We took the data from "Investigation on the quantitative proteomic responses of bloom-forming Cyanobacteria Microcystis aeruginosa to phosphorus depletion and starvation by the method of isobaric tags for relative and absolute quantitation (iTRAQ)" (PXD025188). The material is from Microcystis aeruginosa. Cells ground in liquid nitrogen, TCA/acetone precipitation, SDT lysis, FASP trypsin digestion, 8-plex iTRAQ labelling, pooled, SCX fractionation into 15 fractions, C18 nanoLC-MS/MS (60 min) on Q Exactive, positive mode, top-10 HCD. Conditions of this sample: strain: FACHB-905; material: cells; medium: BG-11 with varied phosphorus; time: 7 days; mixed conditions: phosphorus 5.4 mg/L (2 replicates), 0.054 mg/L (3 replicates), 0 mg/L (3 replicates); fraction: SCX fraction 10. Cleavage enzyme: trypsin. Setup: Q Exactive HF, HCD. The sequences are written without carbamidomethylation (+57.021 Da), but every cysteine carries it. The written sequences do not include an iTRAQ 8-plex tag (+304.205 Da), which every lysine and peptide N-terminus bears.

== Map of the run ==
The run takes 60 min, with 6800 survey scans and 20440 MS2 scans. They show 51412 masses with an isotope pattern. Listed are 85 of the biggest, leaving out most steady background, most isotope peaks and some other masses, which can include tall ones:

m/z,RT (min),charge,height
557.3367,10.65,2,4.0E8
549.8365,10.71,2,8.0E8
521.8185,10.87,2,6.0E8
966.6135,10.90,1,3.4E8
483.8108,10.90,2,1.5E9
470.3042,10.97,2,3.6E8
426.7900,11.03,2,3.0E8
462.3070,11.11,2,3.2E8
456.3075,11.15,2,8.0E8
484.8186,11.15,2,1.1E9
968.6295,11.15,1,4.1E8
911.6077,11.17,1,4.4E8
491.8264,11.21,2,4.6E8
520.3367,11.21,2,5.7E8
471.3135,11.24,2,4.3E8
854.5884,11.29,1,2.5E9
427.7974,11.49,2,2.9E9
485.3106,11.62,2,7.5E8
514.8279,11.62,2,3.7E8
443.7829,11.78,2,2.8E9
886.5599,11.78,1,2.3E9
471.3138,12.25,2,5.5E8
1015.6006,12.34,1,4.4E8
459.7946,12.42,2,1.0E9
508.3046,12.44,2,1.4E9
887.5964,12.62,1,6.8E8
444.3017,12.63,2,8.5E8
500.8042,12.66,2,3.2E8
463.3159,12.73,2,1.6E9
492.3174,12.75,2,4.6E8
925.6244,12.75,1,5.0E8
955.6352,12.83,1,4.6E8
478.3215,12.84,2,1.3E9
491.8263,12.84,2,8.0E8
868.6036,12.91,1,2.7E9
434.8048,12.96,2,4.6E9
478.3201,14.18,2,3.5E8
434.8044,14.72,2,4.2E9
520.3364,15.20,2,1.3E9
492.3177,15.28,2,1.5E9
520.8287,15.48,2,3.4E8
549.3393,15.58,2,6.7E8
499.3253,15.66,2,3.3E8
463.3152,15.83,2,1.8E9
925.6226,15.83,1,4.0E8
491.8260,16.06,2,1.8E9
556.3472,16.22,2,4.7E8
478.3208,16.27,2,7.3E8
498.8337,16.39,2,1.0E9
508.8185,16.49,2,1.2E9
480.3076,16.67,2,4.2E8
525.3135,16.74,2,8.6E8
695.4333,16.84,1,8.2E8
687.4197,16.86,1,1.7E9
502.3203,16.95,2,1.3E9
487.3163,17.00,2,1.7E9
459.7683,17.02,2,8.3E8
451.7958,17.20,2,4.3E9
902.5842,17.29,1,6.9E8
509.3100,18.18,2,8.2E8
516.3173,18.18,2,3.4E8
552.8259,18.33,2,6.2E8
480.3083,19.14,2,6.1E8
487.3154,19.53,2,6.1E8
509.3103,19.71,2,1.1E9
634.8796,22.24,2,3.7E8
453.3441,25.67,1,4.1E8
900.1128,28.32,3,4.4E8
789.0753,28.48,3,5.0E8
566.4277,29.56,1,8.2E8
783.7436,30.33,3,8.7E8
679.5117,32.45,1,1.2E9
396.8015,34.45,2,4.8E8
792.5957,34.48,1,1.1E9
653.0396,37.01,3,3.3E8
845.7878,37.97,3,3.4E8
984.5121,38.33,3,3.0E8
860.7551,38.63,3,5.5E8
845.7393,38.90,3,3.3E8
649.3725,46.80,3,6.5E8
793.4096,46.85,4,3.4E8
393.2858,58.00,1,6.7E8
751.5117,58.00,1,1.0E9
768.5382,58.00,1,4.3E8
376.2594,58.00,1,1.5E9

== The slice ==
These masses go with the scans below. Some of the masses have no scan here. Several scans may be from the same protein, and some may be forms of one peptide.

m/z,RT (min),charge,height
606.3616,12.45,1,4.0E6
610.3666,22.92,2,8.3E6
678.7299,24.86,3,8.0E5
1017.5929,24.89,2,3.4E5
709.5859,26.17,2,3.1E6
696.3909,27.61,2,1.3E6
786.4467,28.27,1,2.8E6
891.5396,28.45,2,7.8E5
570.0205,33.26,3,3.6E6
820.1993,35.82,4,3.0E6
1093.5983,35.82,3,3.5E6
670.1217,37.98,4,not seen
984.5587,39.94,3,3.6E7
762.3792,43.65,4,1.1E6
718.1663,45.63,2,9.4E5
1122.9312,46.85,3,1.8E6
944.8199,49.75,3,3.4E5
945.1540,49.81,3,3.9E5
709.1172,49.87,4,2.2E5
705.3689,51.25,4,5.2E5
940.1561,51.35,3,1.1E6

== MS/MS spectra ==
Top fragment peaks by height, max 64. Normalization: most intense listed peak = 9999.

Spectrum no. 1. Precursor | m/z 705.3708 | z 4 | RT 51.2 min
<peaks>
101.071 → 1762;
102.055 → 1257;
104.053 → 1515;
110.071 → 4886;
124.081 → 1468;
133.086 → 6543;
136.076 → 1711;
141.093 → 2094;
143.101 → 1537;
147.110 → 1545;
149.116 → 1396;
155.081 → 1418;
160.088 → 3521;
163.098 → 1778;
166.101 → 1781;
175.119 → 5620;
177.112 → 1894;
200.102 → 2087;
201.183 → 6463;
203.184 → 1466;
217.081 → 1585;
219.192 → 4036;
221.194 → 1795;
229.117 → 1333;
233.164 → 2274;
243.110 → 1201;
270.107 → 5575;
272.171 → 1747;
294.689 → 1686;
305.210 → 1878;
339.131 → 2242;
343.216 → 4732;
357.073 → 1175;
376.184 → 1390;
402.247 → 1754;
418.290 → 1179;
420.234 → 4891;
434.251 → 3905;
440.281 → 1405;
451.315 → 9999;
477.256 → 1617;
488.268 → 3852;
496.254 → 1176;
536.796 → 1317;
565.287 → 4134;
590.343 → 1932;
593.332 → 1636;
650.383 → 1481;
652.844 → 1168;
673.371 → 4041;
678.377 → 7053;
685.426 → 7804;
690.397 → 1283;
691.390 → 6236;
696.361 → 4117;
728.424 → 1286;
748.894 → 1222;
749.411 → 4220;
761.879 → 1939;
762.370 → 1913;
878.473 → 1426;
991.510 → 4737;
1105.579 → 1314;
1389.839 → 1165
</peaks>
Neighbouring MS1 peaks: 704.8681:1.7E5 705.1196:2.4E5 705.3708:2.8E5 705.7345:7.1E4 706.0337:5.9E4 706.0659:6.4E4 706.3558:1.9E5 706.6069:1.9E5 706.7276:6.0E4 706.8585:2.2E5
Identified fragments:
- y1 +K, 451.315
- y2(2+) +H, 294.689
- y3 +P, 685.426
- y3(2+), 343.216
- y7, 1105.579
- b1 +E, 434.251
- b2 +M, 565.287
- b3 +I, 678.377
- b4 +A, 749.411
- b6 +QN, 991.510
- a3, 650.383
- int FLD, 376.184
- imm Q, 101.071
- imm E, 102.055
- imm M, 104.053
- imm H, 110.071
- cleaved tag, 305.210
Matches:
#1 EMIAQNIFLDMTSDFAPHK as its M+2 isotope [0.99]
Source protein: Zinc-ribbon domain-containing protein (MAE_54080, B0JGG4)

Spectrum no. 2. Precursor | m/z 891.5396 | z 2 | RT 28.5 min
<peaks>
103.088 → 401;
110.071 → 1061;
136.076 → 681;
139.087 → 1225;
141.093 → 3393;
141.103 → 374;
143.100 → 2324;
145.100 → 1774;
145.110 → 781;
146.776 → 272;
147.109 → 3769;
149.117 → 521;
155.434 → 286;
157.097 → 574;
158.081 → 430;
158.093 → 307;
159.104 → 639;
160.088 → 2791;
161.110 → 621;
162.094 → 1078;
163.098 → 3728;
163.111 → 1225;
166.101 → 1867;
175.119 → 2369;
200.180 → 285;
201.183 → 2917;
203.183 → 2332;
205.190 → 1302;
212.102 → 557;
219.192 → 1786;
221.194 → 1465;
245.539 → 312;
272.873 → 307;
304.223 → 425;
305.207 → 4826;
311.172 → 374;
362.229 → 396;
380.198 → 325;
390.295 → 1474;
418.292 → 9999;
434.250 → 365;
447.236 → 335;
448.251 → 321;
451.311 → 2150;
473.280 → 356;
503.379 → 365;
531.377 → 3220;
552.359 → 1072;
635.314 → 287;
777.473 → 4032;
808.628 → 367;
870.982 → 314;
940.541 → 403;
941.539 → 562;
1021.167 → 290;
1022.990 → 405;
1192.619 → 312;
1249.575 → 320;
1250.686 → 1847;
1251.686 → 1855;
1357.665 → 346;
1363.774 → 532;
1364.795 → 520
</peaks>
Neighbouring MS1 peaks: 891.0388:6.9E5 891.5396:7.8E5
Identified fragments:
- y1 +K, 451.311
- y2 +T, 552.359
- y4 +PQ, 777.473
- y5 +Y, 940.541
- y9, 1250.686
- y10 +L, 1363.774
- b1 +I, 418.292
- b2 +L, 531.377
- a1, 390.295
- a2, 503.379
- int PGG, 212.102
- imm Y, 136.076
- cleaved tag, 305.207
- y5+i, 941.539
- y9+i, 1251.686
Matches:
#1 ILPGGVYPQTK as its M+1 isotope [0.99]
Source protein: N-acetyl-gamma-glutamyl-phosphate reductase (argC, B0JXE8)

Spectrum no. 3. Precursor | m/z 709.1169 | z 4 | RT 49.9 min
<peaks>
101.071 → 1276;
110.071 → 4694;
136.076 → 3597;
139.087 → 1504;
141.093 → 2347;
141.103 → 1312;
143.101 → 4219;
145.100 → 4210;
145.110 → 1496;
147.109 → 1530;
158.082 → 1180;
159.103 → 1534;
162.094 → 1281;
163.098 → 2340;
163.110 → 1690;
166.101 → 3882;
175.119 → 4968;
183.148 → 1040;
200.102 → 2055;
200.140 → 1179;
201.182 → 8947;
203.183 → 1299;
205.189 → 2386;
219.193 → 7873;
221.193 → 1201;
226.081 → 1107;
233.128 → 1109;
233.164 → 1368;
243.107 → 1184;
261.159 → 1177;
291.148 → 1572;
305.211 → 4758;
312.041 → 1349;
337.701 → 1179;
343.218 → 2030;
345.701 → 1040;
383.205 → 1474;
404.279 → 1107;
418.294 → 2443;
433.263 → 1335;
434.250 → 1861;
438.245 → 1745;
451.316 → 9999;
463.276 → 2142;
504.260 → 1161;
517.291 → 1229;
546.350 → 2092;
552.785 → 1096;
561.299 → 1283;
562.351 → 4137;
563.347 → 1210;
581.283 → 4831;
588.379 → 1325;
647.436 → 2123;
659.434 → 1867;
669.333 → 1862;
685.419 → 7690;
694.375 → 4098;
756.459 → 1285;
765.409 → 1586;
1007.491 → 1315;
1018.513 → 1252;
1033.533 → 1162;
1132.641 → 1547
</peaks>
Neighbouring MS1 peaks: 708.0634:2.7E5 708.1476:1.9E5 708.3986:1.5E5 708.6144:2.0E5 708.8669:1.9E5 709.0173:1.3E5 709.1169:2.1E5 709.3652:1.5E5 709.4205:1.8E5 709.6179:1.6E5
Identified fragments:
- y1 +K, 451.316
- y2 +H, 588.379
- y3 +P, 685.419
- y3(2+), 343.218
- y4 +A, 756.459
- y9(2+), 669.333
- b1 +E, 434.250
- b2 +M(ox), 581.283
- b3 +I, 694.375
- b4 +A, 765.409
- b6 +QN, 1007.491
- b2-64, 517.291
- imm Q, 101.071
- imm H, 110.071
- cleaved tag, 305.211
Matches:
#1 EM(ox)IAQNIFLDMTSDFAPHK as its M+1 isotope [0.98]
Source protein: Zinc-ribbon domain-containing protein (MAE_54080, B0JGG4)

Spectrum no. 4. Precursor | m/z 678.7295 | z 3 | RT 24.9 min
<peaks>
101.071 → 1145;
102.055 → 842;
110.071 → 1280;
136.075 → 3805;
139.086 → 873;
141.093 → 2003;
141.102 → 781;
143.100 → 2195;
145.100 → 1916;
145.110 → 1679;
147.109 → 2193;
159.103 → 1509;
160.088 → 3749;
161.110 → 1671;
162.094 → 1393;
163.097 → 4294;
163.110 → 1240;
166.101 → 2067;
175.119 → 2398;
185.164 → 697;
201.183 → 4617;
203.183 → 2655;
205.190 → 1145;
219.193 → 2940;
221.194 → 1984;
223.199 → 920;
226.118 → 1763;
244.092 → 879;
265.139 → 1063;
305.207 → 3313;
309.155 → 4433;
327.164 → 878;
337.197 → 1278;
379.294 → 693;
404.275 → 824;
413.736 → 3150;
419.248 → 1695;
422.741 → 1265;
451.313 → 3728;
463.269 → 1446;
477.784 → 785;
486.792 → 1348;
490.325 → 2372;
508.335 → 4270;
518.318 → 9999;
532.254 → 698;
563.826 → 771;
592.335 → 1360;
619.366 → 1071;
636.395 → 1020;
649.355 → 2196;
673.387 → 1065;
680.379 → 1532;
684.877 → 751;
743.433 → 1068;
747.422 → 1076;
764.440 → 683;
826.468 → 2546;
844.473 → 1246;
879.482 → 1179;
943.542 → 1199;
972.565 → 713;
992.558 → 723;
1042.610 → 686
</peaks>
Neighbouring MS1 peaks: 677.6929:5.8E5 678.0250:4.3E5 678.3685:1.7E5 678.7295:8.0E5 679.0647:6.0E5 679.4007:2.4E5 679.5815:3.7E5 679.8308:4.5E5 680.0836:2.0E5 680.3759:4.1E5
Identified fragments:
- y1 +K, 451.313
- y2 +G, 508.335
- y3 +Q, 636.395
- y4 +Q, 764.440
- y5 +D, 879.482
- y6 +L, 992.558
- b2 +GG, 419.248
- b3 +V, 518.318
- b5 +PQ, 743.433
- b6 +T, 844.473
- b7 +V, 943.542
- b8 +V, 1042.610
- y3-17, 619.366
- y4-17, 747.422
- b6-18, 826.468
- a3, 490.325
- int PQT-18, 309.155
- int PQT, 327.164
- imm Q, 101.071
- cleaved tag, 305.207
Matches:
#1 GGVPQTVVLDQQGK [0.99]
Source protein: Thioredoxin family protein (MAE_10050, B0JRS7)

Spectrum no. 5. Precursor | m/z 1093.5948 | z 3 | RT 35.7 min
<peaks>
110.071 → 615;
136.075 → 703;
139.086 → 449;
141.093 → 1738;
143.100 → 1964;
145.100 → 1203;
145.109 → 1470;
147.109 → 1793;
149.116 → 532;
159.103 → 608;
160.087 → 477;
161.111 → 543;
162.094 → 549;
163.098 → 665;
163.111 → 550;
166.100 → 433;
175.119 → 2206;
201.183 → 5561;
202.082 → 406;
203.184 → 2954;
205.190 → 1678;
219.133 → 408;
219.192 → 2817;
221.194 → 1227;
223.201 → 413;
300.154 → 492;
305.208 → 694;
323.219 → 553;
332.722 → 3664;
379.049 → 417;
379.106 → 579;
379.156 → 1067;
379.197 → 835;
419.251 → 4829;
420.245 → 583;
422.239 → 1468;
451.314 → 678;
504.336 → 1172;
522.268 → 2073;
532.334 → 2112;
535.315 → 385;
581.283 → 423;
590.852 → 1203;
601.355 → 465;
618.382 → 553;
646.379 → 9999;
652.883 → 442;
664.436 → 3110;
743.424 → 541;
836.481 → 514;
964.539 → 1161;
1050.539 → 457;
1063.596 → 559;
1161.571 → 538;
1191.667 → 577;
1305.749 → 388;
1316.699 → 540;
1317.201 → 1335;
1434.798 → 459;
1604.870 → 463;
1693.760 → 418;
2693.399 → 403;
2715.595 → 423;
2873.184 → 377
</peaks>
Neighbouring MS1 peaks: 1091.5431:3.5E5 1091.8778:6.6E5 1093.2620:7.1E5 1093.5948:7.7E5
Identified fragments:
- y1 +R, 175.119
- y3 +GK, 664.436
- y3(2+), 332.722
- y5 +GD, 836.481
- y6 +Q, 964.539
- y7 +V, 1063.596
- y8 +Q, 1191.667
- y9(2+) +L, 652.883
- b1 +N, 419.251
- b2 +L, 532.334
- b3 +N, 646.379
- b4 +P, 743.424
- a2, 504.336
- a3, 618.382
- int SN, 202.082
- int EGI, 300.154
- int LNPP, 422.239
- imm Y, 136.075
- cleaved tag, 305.208
Matches:
#1 NLNPPLNLSNYEGIELQVQGDGKR as its M+2 isotope [0.45]
#2 NLNPPLNLSN(deam)YEGIELQVQGDGKR as its M+1 isotope [0.35]
#3 NLNPPLN(deam)LSNYEGIELQVQGDGKR as its M+1 isotope [0.05]
Source protein: NADH:ubiquinone oxidoreductase intermediate-associated protein 30 domain-containing protein (MAE_63100, B0JLD3)

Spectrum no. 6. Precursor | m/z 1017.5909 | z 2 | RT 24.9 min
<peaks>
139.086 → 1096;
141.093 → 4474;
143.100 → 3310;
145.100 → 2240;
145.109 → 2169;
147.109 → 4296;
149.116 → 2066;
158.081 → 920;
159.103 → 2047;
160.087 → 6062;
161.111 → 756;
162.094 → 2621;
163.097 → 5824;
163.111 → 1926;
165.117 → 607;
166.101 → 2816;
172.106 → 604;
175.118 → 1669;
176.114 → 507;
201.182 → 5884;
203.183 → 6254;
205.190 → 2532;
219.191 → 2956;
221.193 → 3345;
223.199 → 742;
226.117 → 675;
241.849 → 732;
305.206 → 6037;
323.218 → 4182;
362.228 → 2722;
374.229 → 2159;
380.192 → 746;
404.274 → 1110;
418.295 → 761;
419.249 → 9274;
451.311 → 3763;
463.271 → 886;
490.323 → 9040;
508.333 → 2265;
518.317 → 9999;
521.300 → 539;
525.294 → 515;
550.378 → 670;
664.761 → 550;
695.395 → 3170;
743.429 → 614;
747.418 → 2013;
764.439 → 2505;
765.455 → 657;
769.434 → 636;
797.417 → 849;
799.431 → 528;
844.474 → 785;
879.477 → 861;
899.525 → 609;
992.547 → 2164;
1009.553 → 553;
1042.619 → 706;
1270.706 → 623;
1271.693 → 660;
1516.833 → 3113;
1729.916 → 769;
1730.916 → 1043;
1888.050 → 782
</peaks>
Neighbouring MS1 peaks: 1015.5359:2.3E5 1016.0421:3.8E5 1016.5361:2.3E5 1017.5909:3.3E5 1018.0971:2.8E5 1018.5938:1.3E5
The same neutral mass as scan 4, at another charge and at about the same time. Shared peaks include scan 4's b5, b6, b8, y1, y2, y4, y5 and y6.
Identified fragments:
- y1 +K, 451.311
- y2 +G, 508.333
- y4 +QQ, 764.439
- y5 +D, 879.477
- y6 +L, 992.547
- y11, 1516.833
- b1 +G, 362.228
- b2 +G, 419.249
- b3 +V, 518.317
- b5 +PQ, 743.429
- b6 +T, 844.474
- b8 +VV, 1042.619
- b10 +LD, 1270.706
- y4-17, 747.418
- a3, 490.323
- int PQTVV, 525.294
- cleaved tag, 305.206
Matches:
#1 GGVPQTVVLDQQGK [0.99]
Source protein: Thioredoxin family protein (MAE_10050, B0JRS7)

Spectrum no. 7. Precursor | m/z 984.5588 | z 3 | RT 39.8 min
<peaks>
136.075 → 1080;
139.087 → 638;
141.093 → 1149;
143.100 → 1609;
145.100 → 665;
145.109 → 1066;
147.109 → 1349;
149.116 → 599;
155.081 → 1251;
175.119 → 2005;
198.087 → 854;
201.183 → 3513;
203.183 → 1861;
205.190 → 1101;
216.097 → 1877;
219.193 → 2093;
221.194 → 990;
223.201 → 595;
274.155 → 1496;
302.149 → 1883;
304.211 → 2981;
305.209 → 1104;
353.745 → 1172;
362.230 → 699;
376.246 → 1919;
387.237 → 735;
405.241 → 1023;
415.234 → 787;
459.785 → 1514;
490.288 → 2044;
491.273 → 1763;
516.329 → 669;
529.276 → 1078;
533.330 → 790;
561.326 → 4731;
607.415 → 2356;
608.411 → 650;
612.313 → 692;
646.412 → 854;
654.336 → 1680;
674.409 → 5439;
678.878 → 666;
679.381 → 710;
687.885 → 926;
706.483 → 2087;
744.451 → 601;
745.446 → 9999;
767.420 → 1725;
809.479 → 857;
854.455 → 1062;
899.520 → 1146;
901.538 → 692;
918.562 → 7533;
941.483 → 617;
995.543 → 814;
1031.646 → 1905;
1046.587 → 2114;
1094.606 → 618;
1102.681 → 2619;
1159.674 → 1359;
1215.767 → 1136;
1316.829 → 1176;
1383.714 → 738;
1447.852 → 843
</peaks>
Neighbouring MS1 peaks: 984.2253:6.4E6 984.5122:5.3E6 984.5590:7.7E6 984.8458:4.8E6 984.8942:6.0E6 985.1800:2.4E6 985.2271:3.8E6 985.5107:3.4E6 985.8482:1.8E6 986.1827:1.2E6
Identified fragments:
- y1 +R, 175.119
- y3 +KV, 706.483
- y3(2+), 353.745
- y5 +PD, 918.562
- y5(2+), 459.785
- y6 +I, 1031.646
- y6(2+), 516.329
- y7 +A, 1102.681
- y8 +L, 1215.767
- y10 +MT, 1447.852
- b1 +A, 376.246
- b2 +N, 490.288
- b3 +A, 561.326
- b4 +I, 674.409
- b5 +A, 745.446
- b7 +PG, 899.520
- b8 +F, 1046.587
- b9 +I, 1159.674
- y5-17, 901.538
- y17-18(2+), 1094.606
- a3, 533.330
- a4, 646.412
- int PG, 155.081
- int NT-18, 198.087
- int NT, 216.097
- int PGF, 302.149
- int PGFI, 415.234
- int PGFIN, 529.276
- int PDKV, 744.451
- cleaved tag, 305.209
Matches:
#1 ANAIAPGFINTEMTLAIPDKVR as its M+1 isotope [0.90]
Source protein: PHA-specific acetoacetyl-CoA reductase (phaB, B0JWU0)

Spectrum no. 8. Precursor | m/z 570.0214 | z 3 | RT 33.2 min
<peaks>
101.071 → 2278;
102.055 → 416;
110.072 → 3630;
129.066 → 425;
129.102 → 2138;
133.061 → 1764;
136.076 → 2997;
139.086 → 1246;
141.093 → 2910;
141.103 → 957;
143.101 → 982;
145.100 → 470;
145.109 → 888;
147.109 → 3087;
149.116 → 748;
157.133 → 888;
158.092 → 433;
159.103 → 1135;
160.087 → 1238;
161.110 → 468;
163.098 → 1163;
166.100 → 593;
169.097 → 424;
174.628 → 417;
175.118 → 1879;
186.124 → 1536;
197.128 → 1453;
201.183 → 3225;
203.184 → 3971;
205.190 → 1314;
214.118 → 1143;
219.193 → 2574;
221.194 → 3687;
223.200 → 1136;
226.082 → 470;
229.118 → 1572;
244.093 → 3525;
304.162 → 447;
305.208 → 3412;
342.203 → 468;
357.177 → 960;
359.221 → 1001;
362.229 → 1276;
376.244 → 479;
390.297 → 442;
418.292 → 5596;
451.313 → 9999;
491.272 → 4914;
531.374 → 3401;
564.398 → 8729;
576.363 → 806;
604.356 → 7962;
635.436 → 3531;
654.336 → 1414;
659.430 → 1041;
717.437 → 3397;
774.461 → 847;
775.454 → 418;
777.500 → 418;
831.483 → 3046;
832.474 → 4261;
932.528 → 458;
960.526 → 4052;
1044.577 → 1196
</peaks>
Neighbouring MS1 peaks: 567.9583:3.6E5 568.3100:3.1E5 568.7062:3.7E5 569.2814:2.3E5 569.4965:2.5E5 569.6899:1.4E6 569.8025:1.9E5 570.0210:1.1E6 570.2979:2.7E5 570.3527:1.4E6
Identified fragments:
- y1 +K, 451.313
- y2 +L, 564.398
- y3 +A, 635.436
- b1 +G, 362.229
- b2 +E, 491.272
- b3 +L, 604.356
- b4 +I, 717.437
- b5 +D, 832.474
- b6 +Q, 960.526
- a3, 576.363
- a6, 932.528
- imm Q, 101.071
- imm E, 102.055
- cleaved tag, 305.208
Matches:
#1 GELIDQIALK [0.99]
Source protein: DNA binding protein HU (MAE_41130, B0JR66)

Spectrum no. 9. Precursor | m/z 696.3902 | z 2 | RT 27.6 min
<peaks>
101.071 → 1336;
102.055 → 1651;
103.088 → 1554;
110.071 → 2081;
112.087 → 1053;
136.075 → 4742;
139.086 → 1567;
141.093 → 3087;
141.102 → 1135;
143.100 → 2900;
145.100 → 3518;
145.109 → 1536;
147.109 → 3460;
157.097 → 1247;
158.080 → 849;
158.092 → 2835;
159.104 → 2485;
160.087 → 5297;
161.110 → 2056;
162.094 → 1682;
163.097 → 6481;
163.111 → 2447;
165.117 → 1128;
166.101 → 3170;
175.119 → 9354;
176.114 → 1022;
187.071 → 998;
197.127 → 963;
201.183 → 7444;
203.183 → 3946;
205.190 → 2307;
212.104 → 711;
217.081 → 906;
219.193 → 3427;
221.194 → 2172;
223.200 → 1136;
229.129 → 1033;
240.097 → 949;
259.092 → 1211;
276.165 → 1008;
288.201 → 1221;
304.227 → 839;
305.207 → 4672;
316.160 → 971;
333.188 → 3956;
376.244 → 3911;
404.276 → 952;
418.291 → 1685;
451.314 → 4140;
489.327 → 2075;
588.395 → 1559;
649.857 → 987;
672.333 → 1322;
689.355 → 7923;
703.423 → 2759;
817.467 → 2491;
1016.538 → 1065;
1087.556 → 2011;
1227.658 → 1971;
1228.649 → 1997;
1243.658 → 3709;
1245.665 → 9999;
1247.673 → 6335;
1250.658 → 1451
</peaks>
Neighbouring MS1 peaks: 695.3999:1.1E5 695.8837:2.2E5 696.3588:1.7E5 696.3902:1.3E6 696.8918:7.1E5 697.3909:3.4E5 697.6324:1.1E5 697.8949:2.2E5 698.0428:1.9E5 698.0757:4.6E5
Identified fragments:
- y1 +R, 175.119
- y3 +SA, 333.188
- y6 +NIE, 689.355
- y9 +LVD, 1016.538
- b1 +A, 376.244
- b2 +L, 489.327
- b3 +V, 588.395
- b4 +D, 703.423
- b5 +N, 817.467
- y1-17, 158.092
- y2-17, 229.129
- y3-17, 316.160
- y6-17, 672.333
- imm E, 102.055
- imm R-17, 112.087
Matches:
#1 ALVDNIESAR [0.99]
Source protein: NADH:ubiquinone oxidoreductase intermediate-associated protein 30 domain-containing protein (MAE_63100, B0JLD3)

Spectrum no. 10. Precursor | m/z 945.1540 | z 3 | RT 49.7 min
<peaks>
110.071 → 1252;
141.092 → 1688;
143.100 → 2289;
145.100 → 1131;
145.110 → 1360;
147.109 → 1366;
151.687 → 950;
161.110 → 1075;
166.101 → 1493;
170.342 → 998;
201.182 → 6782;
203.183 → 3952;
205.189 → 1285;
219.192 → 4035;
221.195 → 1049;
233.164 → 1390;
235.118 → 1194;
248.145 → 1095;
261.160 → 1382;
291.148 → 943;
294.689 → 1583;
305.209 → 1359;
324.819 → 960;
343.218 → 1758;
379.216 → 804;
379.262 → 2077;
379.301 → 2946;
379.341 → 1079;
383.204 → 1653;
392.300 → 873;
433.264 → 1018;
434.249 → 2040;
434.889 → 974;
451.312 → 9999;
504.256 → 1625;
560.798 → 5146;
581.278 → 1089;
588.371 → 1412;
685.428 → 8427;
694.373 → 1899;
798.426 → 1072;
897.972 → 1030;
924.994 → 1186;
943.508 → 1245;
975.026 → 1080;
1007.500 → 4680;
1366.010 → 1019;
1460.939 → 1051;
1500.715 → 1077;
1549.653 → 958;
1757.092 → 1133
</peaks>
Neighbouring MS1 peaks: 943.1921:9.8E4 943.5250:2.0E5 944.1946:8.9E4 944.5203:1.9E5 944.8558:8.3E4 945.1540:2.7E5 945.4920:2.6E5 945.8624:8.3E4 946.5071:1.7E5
Identified fragments:
- y1 +K, 451.312
- y2 +H, 588.371
- y2(2+), 294.689
- y3 +P, 685.428
- y3(2+), 343.218
- b1 +E, 434.249
- b2 +M(ox), 581.278
- b3 +I, 694.373
- b6 +AQN, 1007.500
- b6-64, 943.508
- imm H, 110.071
- cleaved tag, 305.209
Matches:
#1 EM(ox)IAQNIFLDMTSDFAPHK as its M+1 isotope [0.90]
Source protein: Zinc-ribbon domain-containing protein (MAE_54080, B0JGG4)

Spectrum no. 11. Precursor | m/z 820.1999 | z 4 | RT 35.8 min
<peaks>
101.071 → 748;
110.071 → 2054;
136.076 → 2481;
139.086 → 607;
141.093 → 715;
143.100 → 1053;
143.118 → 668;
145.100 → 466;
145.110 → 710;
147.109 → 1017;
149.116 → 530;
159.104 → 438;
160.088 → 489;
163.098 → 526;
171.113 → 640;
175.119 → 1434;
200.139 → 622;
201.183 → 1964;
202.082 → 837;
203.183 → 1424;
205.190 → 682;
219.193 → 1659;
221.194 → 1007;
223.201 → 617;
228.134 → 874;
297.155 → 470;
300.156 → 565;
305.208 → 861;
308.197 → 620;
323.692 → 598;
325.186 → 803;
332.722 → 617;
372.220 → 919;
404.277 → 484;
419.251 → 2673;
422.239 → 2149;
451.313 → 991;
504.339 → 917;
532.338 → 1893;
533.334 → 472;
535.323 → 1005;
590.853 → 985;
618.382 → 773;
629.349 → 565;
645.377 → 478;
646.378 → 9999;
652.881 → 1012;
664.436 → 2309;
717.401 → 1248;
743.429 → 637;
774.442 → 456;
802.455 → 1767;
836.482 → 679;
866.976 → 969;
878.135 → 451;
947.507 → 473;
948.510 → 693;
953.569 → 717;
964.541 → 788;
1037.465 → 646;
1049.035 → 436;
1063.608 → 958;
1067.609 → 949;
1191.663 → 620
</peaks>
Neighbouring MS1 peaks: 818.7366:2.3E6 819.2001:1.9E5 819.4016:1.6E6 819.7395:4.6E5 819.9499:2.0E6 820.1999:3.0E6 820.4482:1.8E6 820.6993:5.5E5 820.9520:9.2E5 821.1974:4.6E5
Identified fragments:
- y1 +R, 175.119
- y3 +GK, 664.436
- y3(2+), 332.722
- y5 +GD, 836.482
- y6 +Q, 964.541
- y7 +V, 1063.608
- y8 +Q, 1191.663
- y9(2+) +L, 652.881
- y10(2+) +E, 717.401
- y12(2+) +GI, 802.455
- y13(2+) +E, 866.976
- y14(2+) +Y, 948.510
- y16(2+) +SN, 1049.035
- b1 +N, 419.251
- b2 +L, 532.338
- b3 +N, 646.378
- b4 +P, 743.429
- b6 +PL, 953.569
- b7 +N, 1067.609
- y6-17, 947.507
- b3-17, 629.349
- a2, 504.339
- a3, 618.382
- int GI-28, 143.118
- int GI, 171.113
- int LN-28, 200.139
- int SN, 202.082
- int LN, 228.134
- int EGI, 300.156
- int PPL, 308.197
- int LNP, 325.186
- int LNPP, 422.239
- int PPLNL, 535.323
- imm Q, 101.071
- imm Y, 136.076
Matches:
#1 NLNPPLNLSNYEGIELQVQGDGKR as its M+1 isotope [0.98]
Source protein: NADH:ubiquinone oxidoreductase intermediate-associated protein 30 domain-containing protein (MAE_63100, B0JLD3)

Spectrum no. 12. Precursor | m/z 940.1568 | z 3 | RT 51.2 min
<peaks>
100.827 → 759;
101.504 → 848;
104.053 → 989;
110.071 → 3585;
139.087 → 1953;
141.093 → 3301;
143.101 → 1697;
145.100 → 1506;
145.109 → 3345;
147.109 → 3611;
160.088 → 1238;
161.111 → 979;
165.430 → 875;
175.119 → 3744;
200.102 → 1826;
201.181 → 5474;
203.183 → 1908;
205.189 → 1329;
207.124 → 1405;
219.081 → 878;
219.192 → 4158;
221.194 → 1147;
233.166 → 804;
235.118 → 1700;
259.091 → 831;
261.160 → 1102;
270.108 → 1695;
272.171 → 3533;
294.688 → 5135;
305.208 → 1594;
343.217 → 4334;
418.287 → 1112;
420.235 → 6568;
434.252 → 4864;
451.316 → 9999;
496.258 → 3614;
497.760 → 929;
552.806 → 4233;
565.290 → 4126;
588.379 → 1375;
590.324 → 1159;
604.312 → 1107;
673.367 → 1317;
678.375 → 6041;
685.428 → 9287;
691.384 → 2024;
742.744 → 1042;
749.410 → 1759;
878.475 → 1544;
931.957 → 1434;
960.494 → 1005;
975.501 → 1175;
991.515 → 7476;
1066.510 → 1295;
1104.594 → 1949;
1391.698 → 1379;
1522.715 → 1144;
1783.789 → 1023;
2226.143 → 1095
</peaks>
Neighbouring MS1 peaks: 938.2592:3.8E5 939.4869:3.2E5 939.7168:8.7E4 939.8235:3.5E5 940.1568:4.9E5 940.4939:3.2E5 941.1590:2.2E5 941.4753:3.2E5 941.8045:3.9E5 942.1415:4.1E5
Identified fragments:
- y1 +K, 451.316
- y2 +H, 588.379
- y2(2+), 294.688
- y3 +P, 685.428
- y3(2+), 343.217
- b1 +E, 434.252
- b2 +M, 565.290
- b3 +I, 678.375
- b4 +A, 749.410
- b6 +QN, 991.515
- b7 +I, 1104.594
- int AQ, 200.102
- int PH-28, 207.124
- int IF-28, 233.166
- int PH, 235.118
- int IF, 261.160
- imm M, 104.053
- imm H, 110.071
- cleaved tag, 305.208
Matches:
#1 EMIAQNIFLDMTSDFAPHK as its M+2 isotope [0.99]
Source protein: Zinc-ribbon domain-containing protein (MAE_54080, B0JGG4)

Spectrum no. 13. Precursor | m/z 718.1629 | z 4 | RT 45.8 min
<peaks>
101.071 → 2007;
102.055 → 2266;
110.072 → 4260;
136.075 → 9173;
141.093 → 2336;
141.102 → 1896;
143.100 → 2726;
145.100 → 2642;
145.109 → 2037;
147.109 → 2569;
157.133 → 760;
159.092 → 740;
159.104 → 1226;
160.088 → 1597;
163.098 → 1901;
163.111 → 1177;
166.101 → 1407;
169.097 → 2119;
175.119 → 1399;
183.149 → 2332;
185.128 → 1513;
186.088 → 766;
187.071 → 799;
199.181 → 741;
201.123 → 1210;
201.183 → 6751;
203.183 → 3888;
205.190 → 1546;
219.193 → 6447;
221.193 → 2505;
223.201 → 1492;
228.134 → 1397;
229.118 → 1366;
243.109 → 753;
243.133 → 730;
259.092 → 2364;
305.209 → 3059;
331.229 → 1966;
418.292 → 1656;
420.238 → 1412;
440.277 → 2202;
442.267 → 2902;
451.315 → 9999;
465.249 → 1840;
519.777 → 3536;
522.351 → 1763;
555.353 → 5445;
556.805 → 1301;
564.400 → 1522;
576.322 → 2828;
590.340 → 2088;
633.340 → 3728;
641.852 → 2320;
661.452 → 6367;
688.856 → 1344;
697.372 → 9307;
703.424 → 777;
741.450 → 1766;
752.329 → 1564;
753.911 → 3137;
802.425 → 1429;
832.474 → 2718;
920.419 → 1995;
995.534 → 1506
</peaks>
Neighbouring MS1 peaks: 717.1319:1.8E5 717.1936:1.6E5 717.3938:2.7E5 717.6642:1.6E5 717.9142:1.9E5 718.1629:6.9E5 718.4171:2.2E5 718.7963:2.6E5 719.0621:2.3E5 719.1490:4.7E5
Identified fragments:
- y1 +K, 451.315
- y2 +L, 564.400
- y3 +P, 661.452
- y3(2+), 331.229
- y5(2+) +FA, 440.277
- b1 +H, 442.267
- b2 +I, 555.353
- b6(2+), 519.777
- b7(2+) +L, 576.322
- b8(2+) +N, 633.340
- b9(2+) +Q, 697.372
- b10(2+) +L, 753.911
- b9-17(2+), 688.856
- imm Q, 101.071
- imm E, 102.055
- imm H, 110.072
- cleaved tag, 305.209
Matches:
#1 HIPQEELNQLLLAADFAPLK as its M+1 isotope [0.99]
Source protein: DUF4090 domain-containing protein (MAE_44890, B0JTK8)

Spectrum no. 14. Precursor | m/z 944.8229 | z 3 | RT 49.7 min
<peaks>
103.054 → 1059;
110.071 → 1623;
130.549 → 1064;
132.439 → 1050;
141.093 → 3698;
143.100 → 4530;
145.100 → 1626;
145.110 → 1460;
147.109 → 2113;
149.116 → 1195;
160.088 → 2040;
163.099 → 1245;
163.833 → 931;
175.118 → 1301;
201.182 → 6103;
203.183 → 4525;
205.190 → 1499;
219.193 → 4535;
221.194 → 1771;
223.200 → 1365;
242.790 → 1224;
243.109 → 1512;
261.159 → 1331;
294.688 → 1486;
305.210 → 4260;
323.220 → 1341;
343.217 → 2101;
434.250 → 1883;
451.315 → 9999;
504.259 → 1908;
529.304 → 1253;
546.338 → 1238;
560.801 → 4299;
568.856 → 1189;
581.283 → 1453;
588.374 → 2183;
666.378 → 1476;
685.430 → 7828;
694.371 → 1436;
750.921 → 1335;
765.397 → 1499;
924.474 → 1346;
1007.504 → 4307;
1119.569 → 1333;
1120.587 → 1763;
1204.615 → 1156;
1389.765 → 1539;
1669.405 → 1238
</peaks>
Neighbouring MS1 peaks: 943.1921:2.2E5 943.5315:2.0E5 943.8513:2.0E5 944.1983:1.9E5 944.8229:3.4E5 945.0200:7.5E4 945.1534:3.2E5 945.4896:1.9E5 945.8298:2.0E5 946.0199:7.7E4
Identified fragments:
- y1 +K, 451.315
- y2 +H, 588.374
- y2(2+), 294.688
- y3 +P, 685.430
- y3(2+), 343.217
- b1 +E, 434.250
- b2 +M(ox), 581.283
- b3 +I, 694.371
- b4 +A, 765.397
- b6 +QN, 1007.504
- b7 +I, 1120.587
- a3, 666.378
- imm H, 110.071
- cleaved tag, 305.210
Matches:
#1 EM(ox)IAQNIFLDMTSDFAPHK [0.99]
Source protein: Zinc-ribbon domain-containing protein (MAE_54080, B0JGG4)

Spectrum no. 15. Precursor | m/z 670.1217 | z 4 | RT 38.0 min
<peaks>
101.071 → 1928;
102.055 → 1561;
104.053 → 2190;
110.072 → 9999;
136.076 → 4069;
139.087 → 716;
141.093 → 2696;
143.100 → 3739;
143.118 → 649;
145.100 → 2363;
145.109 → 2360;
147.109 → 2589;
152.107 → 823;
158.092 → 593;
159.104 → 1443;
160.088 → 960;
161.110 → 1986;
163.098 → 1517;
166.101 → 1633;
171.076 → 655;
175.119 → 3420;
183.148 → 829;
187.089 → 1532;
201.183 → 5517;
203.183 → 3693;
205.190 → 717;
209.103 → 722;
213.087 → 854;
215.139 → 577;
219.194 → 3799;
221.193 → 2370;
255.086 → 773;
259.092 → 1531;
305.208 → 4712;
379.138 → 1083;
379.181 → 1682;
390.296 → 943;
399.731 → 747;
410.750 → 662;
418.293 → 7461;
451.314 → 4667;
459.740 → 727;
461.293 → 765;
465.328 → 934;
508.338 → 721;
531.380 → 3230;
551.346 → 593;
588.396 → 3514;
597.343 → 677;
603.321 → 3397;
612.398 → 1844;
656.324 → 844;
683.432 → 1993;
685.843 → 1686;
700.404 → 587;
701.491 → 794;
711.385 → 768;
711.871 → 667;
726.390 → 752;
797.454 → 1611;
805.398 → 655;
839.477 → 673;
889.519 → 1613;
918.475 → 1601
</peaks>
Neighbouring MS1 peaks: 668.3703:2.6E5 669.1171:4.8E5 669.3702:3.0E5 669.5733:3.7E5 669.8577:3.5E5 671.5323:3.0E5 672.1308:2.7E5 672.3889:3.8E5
Identified fragments:
- y1 +R, 175.119
- y5, 603.321
- b1 +I, 418.293
- b2 +I, 531.380
- b3 +G, 588.396
- b4 +L, 701.491
- y1-17, 158.092
- a1, 390.296
- imm M, 104.053
- imm Y, 136.076
Matches:
#1 IIGLSTGADDYMVKPFSPR as its M+2 isotope [0.65]
Source protein: Two-component response regulator OmpR subfamily (MAE_48220, B0JVQ1), if the peptide is right

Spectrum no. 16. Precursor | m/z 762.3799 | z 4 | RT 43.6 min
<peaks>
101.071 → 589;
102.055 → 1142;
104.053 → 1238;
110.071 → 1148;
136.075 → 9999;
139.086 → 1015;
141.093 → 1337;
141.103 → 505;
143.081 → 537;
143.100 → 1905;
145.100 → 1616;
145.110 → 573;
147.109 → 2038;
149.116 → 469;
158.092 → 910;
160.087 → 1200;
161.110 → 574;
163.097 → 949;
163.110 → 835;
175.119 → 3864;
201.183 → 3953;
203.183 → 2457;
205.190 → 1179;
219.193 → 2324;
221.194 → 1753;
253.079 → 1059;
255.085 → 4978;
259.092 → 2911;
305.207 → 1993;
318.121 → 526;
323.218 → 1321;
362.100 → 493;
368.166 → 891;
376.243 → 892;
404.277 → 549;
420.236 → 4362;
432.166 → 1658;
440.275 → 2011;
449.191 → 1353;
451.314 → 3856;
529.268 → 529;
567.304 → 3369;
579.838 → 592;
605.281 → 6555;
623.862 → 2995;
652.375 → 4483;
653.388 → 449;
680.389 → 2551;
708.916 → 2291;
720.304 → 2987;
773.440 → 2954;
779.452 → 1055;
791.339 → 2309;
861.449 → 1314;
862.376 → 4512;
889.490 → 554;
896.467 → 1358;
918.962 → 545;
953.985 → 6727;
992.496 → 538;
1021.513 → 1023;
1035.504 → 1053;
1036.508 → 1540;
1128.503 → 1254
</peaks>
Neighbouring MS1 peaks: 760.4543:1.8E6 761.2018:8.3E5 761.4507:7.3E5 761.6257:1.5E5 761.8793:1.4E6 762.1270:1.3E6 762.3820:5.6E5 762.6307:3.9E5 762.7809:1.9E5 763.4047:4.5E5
Identified fragments: no assignments
Matches: no reliable match

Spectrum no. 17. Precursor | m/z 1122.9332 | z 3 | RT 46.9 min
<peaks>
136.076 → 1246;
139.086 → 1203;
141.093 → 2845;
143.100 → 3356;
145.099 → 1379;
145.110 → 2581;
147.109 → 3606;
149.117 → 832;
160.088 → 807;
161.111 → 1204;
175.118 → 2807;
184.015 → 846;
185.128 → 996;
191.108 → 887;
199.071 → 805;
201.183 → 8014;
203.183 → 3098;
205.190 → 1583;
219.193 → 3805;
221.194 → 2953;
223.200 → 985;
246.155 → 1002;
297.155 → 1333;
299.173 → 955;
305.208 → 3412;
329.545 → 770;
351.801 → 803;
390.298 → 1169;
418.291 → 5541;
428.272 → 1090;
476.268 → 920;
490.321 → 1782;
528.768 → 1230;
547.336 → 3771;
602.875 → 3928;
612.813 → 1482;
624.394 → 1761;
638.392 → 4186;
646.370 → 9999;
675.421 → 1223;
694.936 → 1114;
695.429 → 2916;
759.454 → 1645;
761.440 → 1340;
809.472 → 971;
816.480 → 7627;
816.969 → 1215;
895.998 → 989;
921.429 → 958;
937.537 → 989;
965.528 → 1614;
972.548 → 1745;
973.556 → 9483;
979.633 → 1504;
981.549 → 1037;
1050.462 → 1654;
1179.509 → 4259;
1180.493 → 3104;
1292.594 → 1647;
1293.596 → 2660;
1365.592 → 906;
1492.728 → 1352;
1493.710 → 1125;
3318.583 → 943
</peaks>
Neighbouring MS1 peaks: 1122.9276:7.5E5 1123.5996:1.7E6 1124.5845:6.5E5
Identified fragments:
- y1 +R, 175.118
- y2 +A, 246.155
- y4 +MV, 476.268
- y6 +GI, 646.370
- y8 +CD, 921.429
- y9 +E, 1050.462
- y10 +E, 1179.509
- y11 +I, 1292.594
- b1 +I, 418.291
- b2 +E, 547.336
- b3 +K, 979.633
- b3(2+), 490.321
- b5(2+) +PQ, 602.875
- b6(2+) +A, 638.392
- b7(2+) +I, 694.936
- b8(2+) +E, 759.454
- b9(2+) +N, 816.480
- b11(2+) +LE, 937.537
- b12-17(2+), 972.548
- a1, 390.298
- int AI, 185.128
- int PQA, 297.155
- y11+i, 1293.596
Matches:
#1 IEKPQAIENLESIIEECDGIMVAR as its M+1 isotope [0.90]
#2 IEKPQAIEN(deam)LESIIEECDGIMVAR [0.10]
Source protein: Pyruvate kinase (MAE_55440, B0JGV0)

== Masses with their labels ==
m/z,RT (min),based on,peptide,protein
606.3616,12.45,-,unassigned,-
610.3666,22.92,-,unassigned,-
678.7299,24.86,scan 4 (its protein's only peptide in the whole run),GGVPQTVVLDQQGK,Thioredoxin family protein (B0JRS7) (rests on one peptide)
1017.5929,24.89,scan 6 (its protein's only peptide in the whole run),GGVPQTVVLDQQGK,Thioredoxin family protein (B0JRS7) (rests on one peptide)
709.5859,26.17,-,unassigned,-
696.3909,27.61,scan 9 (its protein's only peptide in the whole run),ALVDNIESAR,NADH:ubiquinone oxidoreductase intermediate-associated protein 30 domain-containing protein (B0JLD3) (rests on one peptide)
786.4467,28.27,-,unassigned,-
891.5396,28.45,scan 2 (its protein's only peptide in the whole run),ILPGGVYPQTK as its M+1 isotope,argC (rests on one peptide)
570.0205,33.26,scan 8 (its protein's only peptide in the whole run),GELIDQIALK,DNA binding protein HU (B0JR66) (rests on one peptide)
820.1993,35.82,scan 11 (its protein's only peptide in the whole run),NLNPPLNLSNYEGIELQVQGDGKR as its M+1 isotope,NADH:ubiquinone oxidoreductase intermediate-associated protein 30 domain-containing protein (B0JLD3) (rests on one peptide)
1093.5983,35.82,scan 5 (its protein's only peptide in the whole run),NLNPPLNLSNYEGIELQVQGDGKR as its M+2 isotope (uncertain),NADH:ubiquinone oxidoreductase intermediate-associated protein 30 domain-containing protein (B0JLD3) (rests on one peptide)
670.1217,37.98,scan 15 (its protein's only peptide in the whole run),IIGLSTGADDYMVKPFSPR as its M+2 isotope (uncertain),"Two-component response regulator OmpR subfamily (B0JVQ1), if the peptide is right (rests on one peptide)"
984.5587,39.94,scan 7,ANAIAPGFINTEMTLAIPDKVR as its M+1 isotope,phaB
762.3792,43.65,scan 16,unassigned,-
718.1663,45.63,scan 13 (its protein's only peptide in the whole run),HIPQEELNQLLLAADFAPLK as its M+1 isotope,DUF4090 domain-containing protein (B0JTK8) (rests on one peptide)
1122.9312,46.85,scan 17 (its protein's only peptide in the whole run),IEKPQAIENLESIIEECDGIMVAR as its M+1 isotope,Pyruvate kinase (B0JGV0) (rests on one peptide)
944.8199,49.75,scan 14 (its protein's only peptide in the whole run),EM(ox)IAQNIFLDMTSDFAPHK,Zinc-ribbon domain-containing protein (B0JGG4) (rests on one peptide)
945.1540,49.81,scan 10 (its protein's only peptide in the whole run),EM(ox)IAQNIFLDMTSDFAPHK as its M+1 isotope,Zinc-ribbon domain-containing protein (B0JGG4) (rests on one peptide)
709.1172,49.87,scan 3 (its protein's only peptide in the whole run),EM(ox)IAQNIFLDMTSDFAPHK as its M+1 isotope,Zinc-ribbon domain-containing protein (B0JGG4) (rests on one peptide)
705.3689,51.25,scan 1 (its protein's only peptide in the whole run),EMIAQNIFLDMTSDFAPHK as its M+2 isotope,Zinc-ribbon domain-containing protein (B0JGG4) (rests on one peptide)
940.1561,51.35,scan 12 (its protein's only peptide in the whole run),EMIAQNIFLDMTSDFAPHK as its M+2 isotope,Zinc-ribbon domain-containing protein (B0JGG4) (rests on one peptide)

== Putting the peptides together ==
- Scans 5, 9 and 11: 2 peptides of NADH:ubiquinone oxidoreductase intermediate-associated protein 30 domain-containing protein (MAE_63100, B0JLD3). These scans cover residues 88-97 and 209-232 of its 364 residues.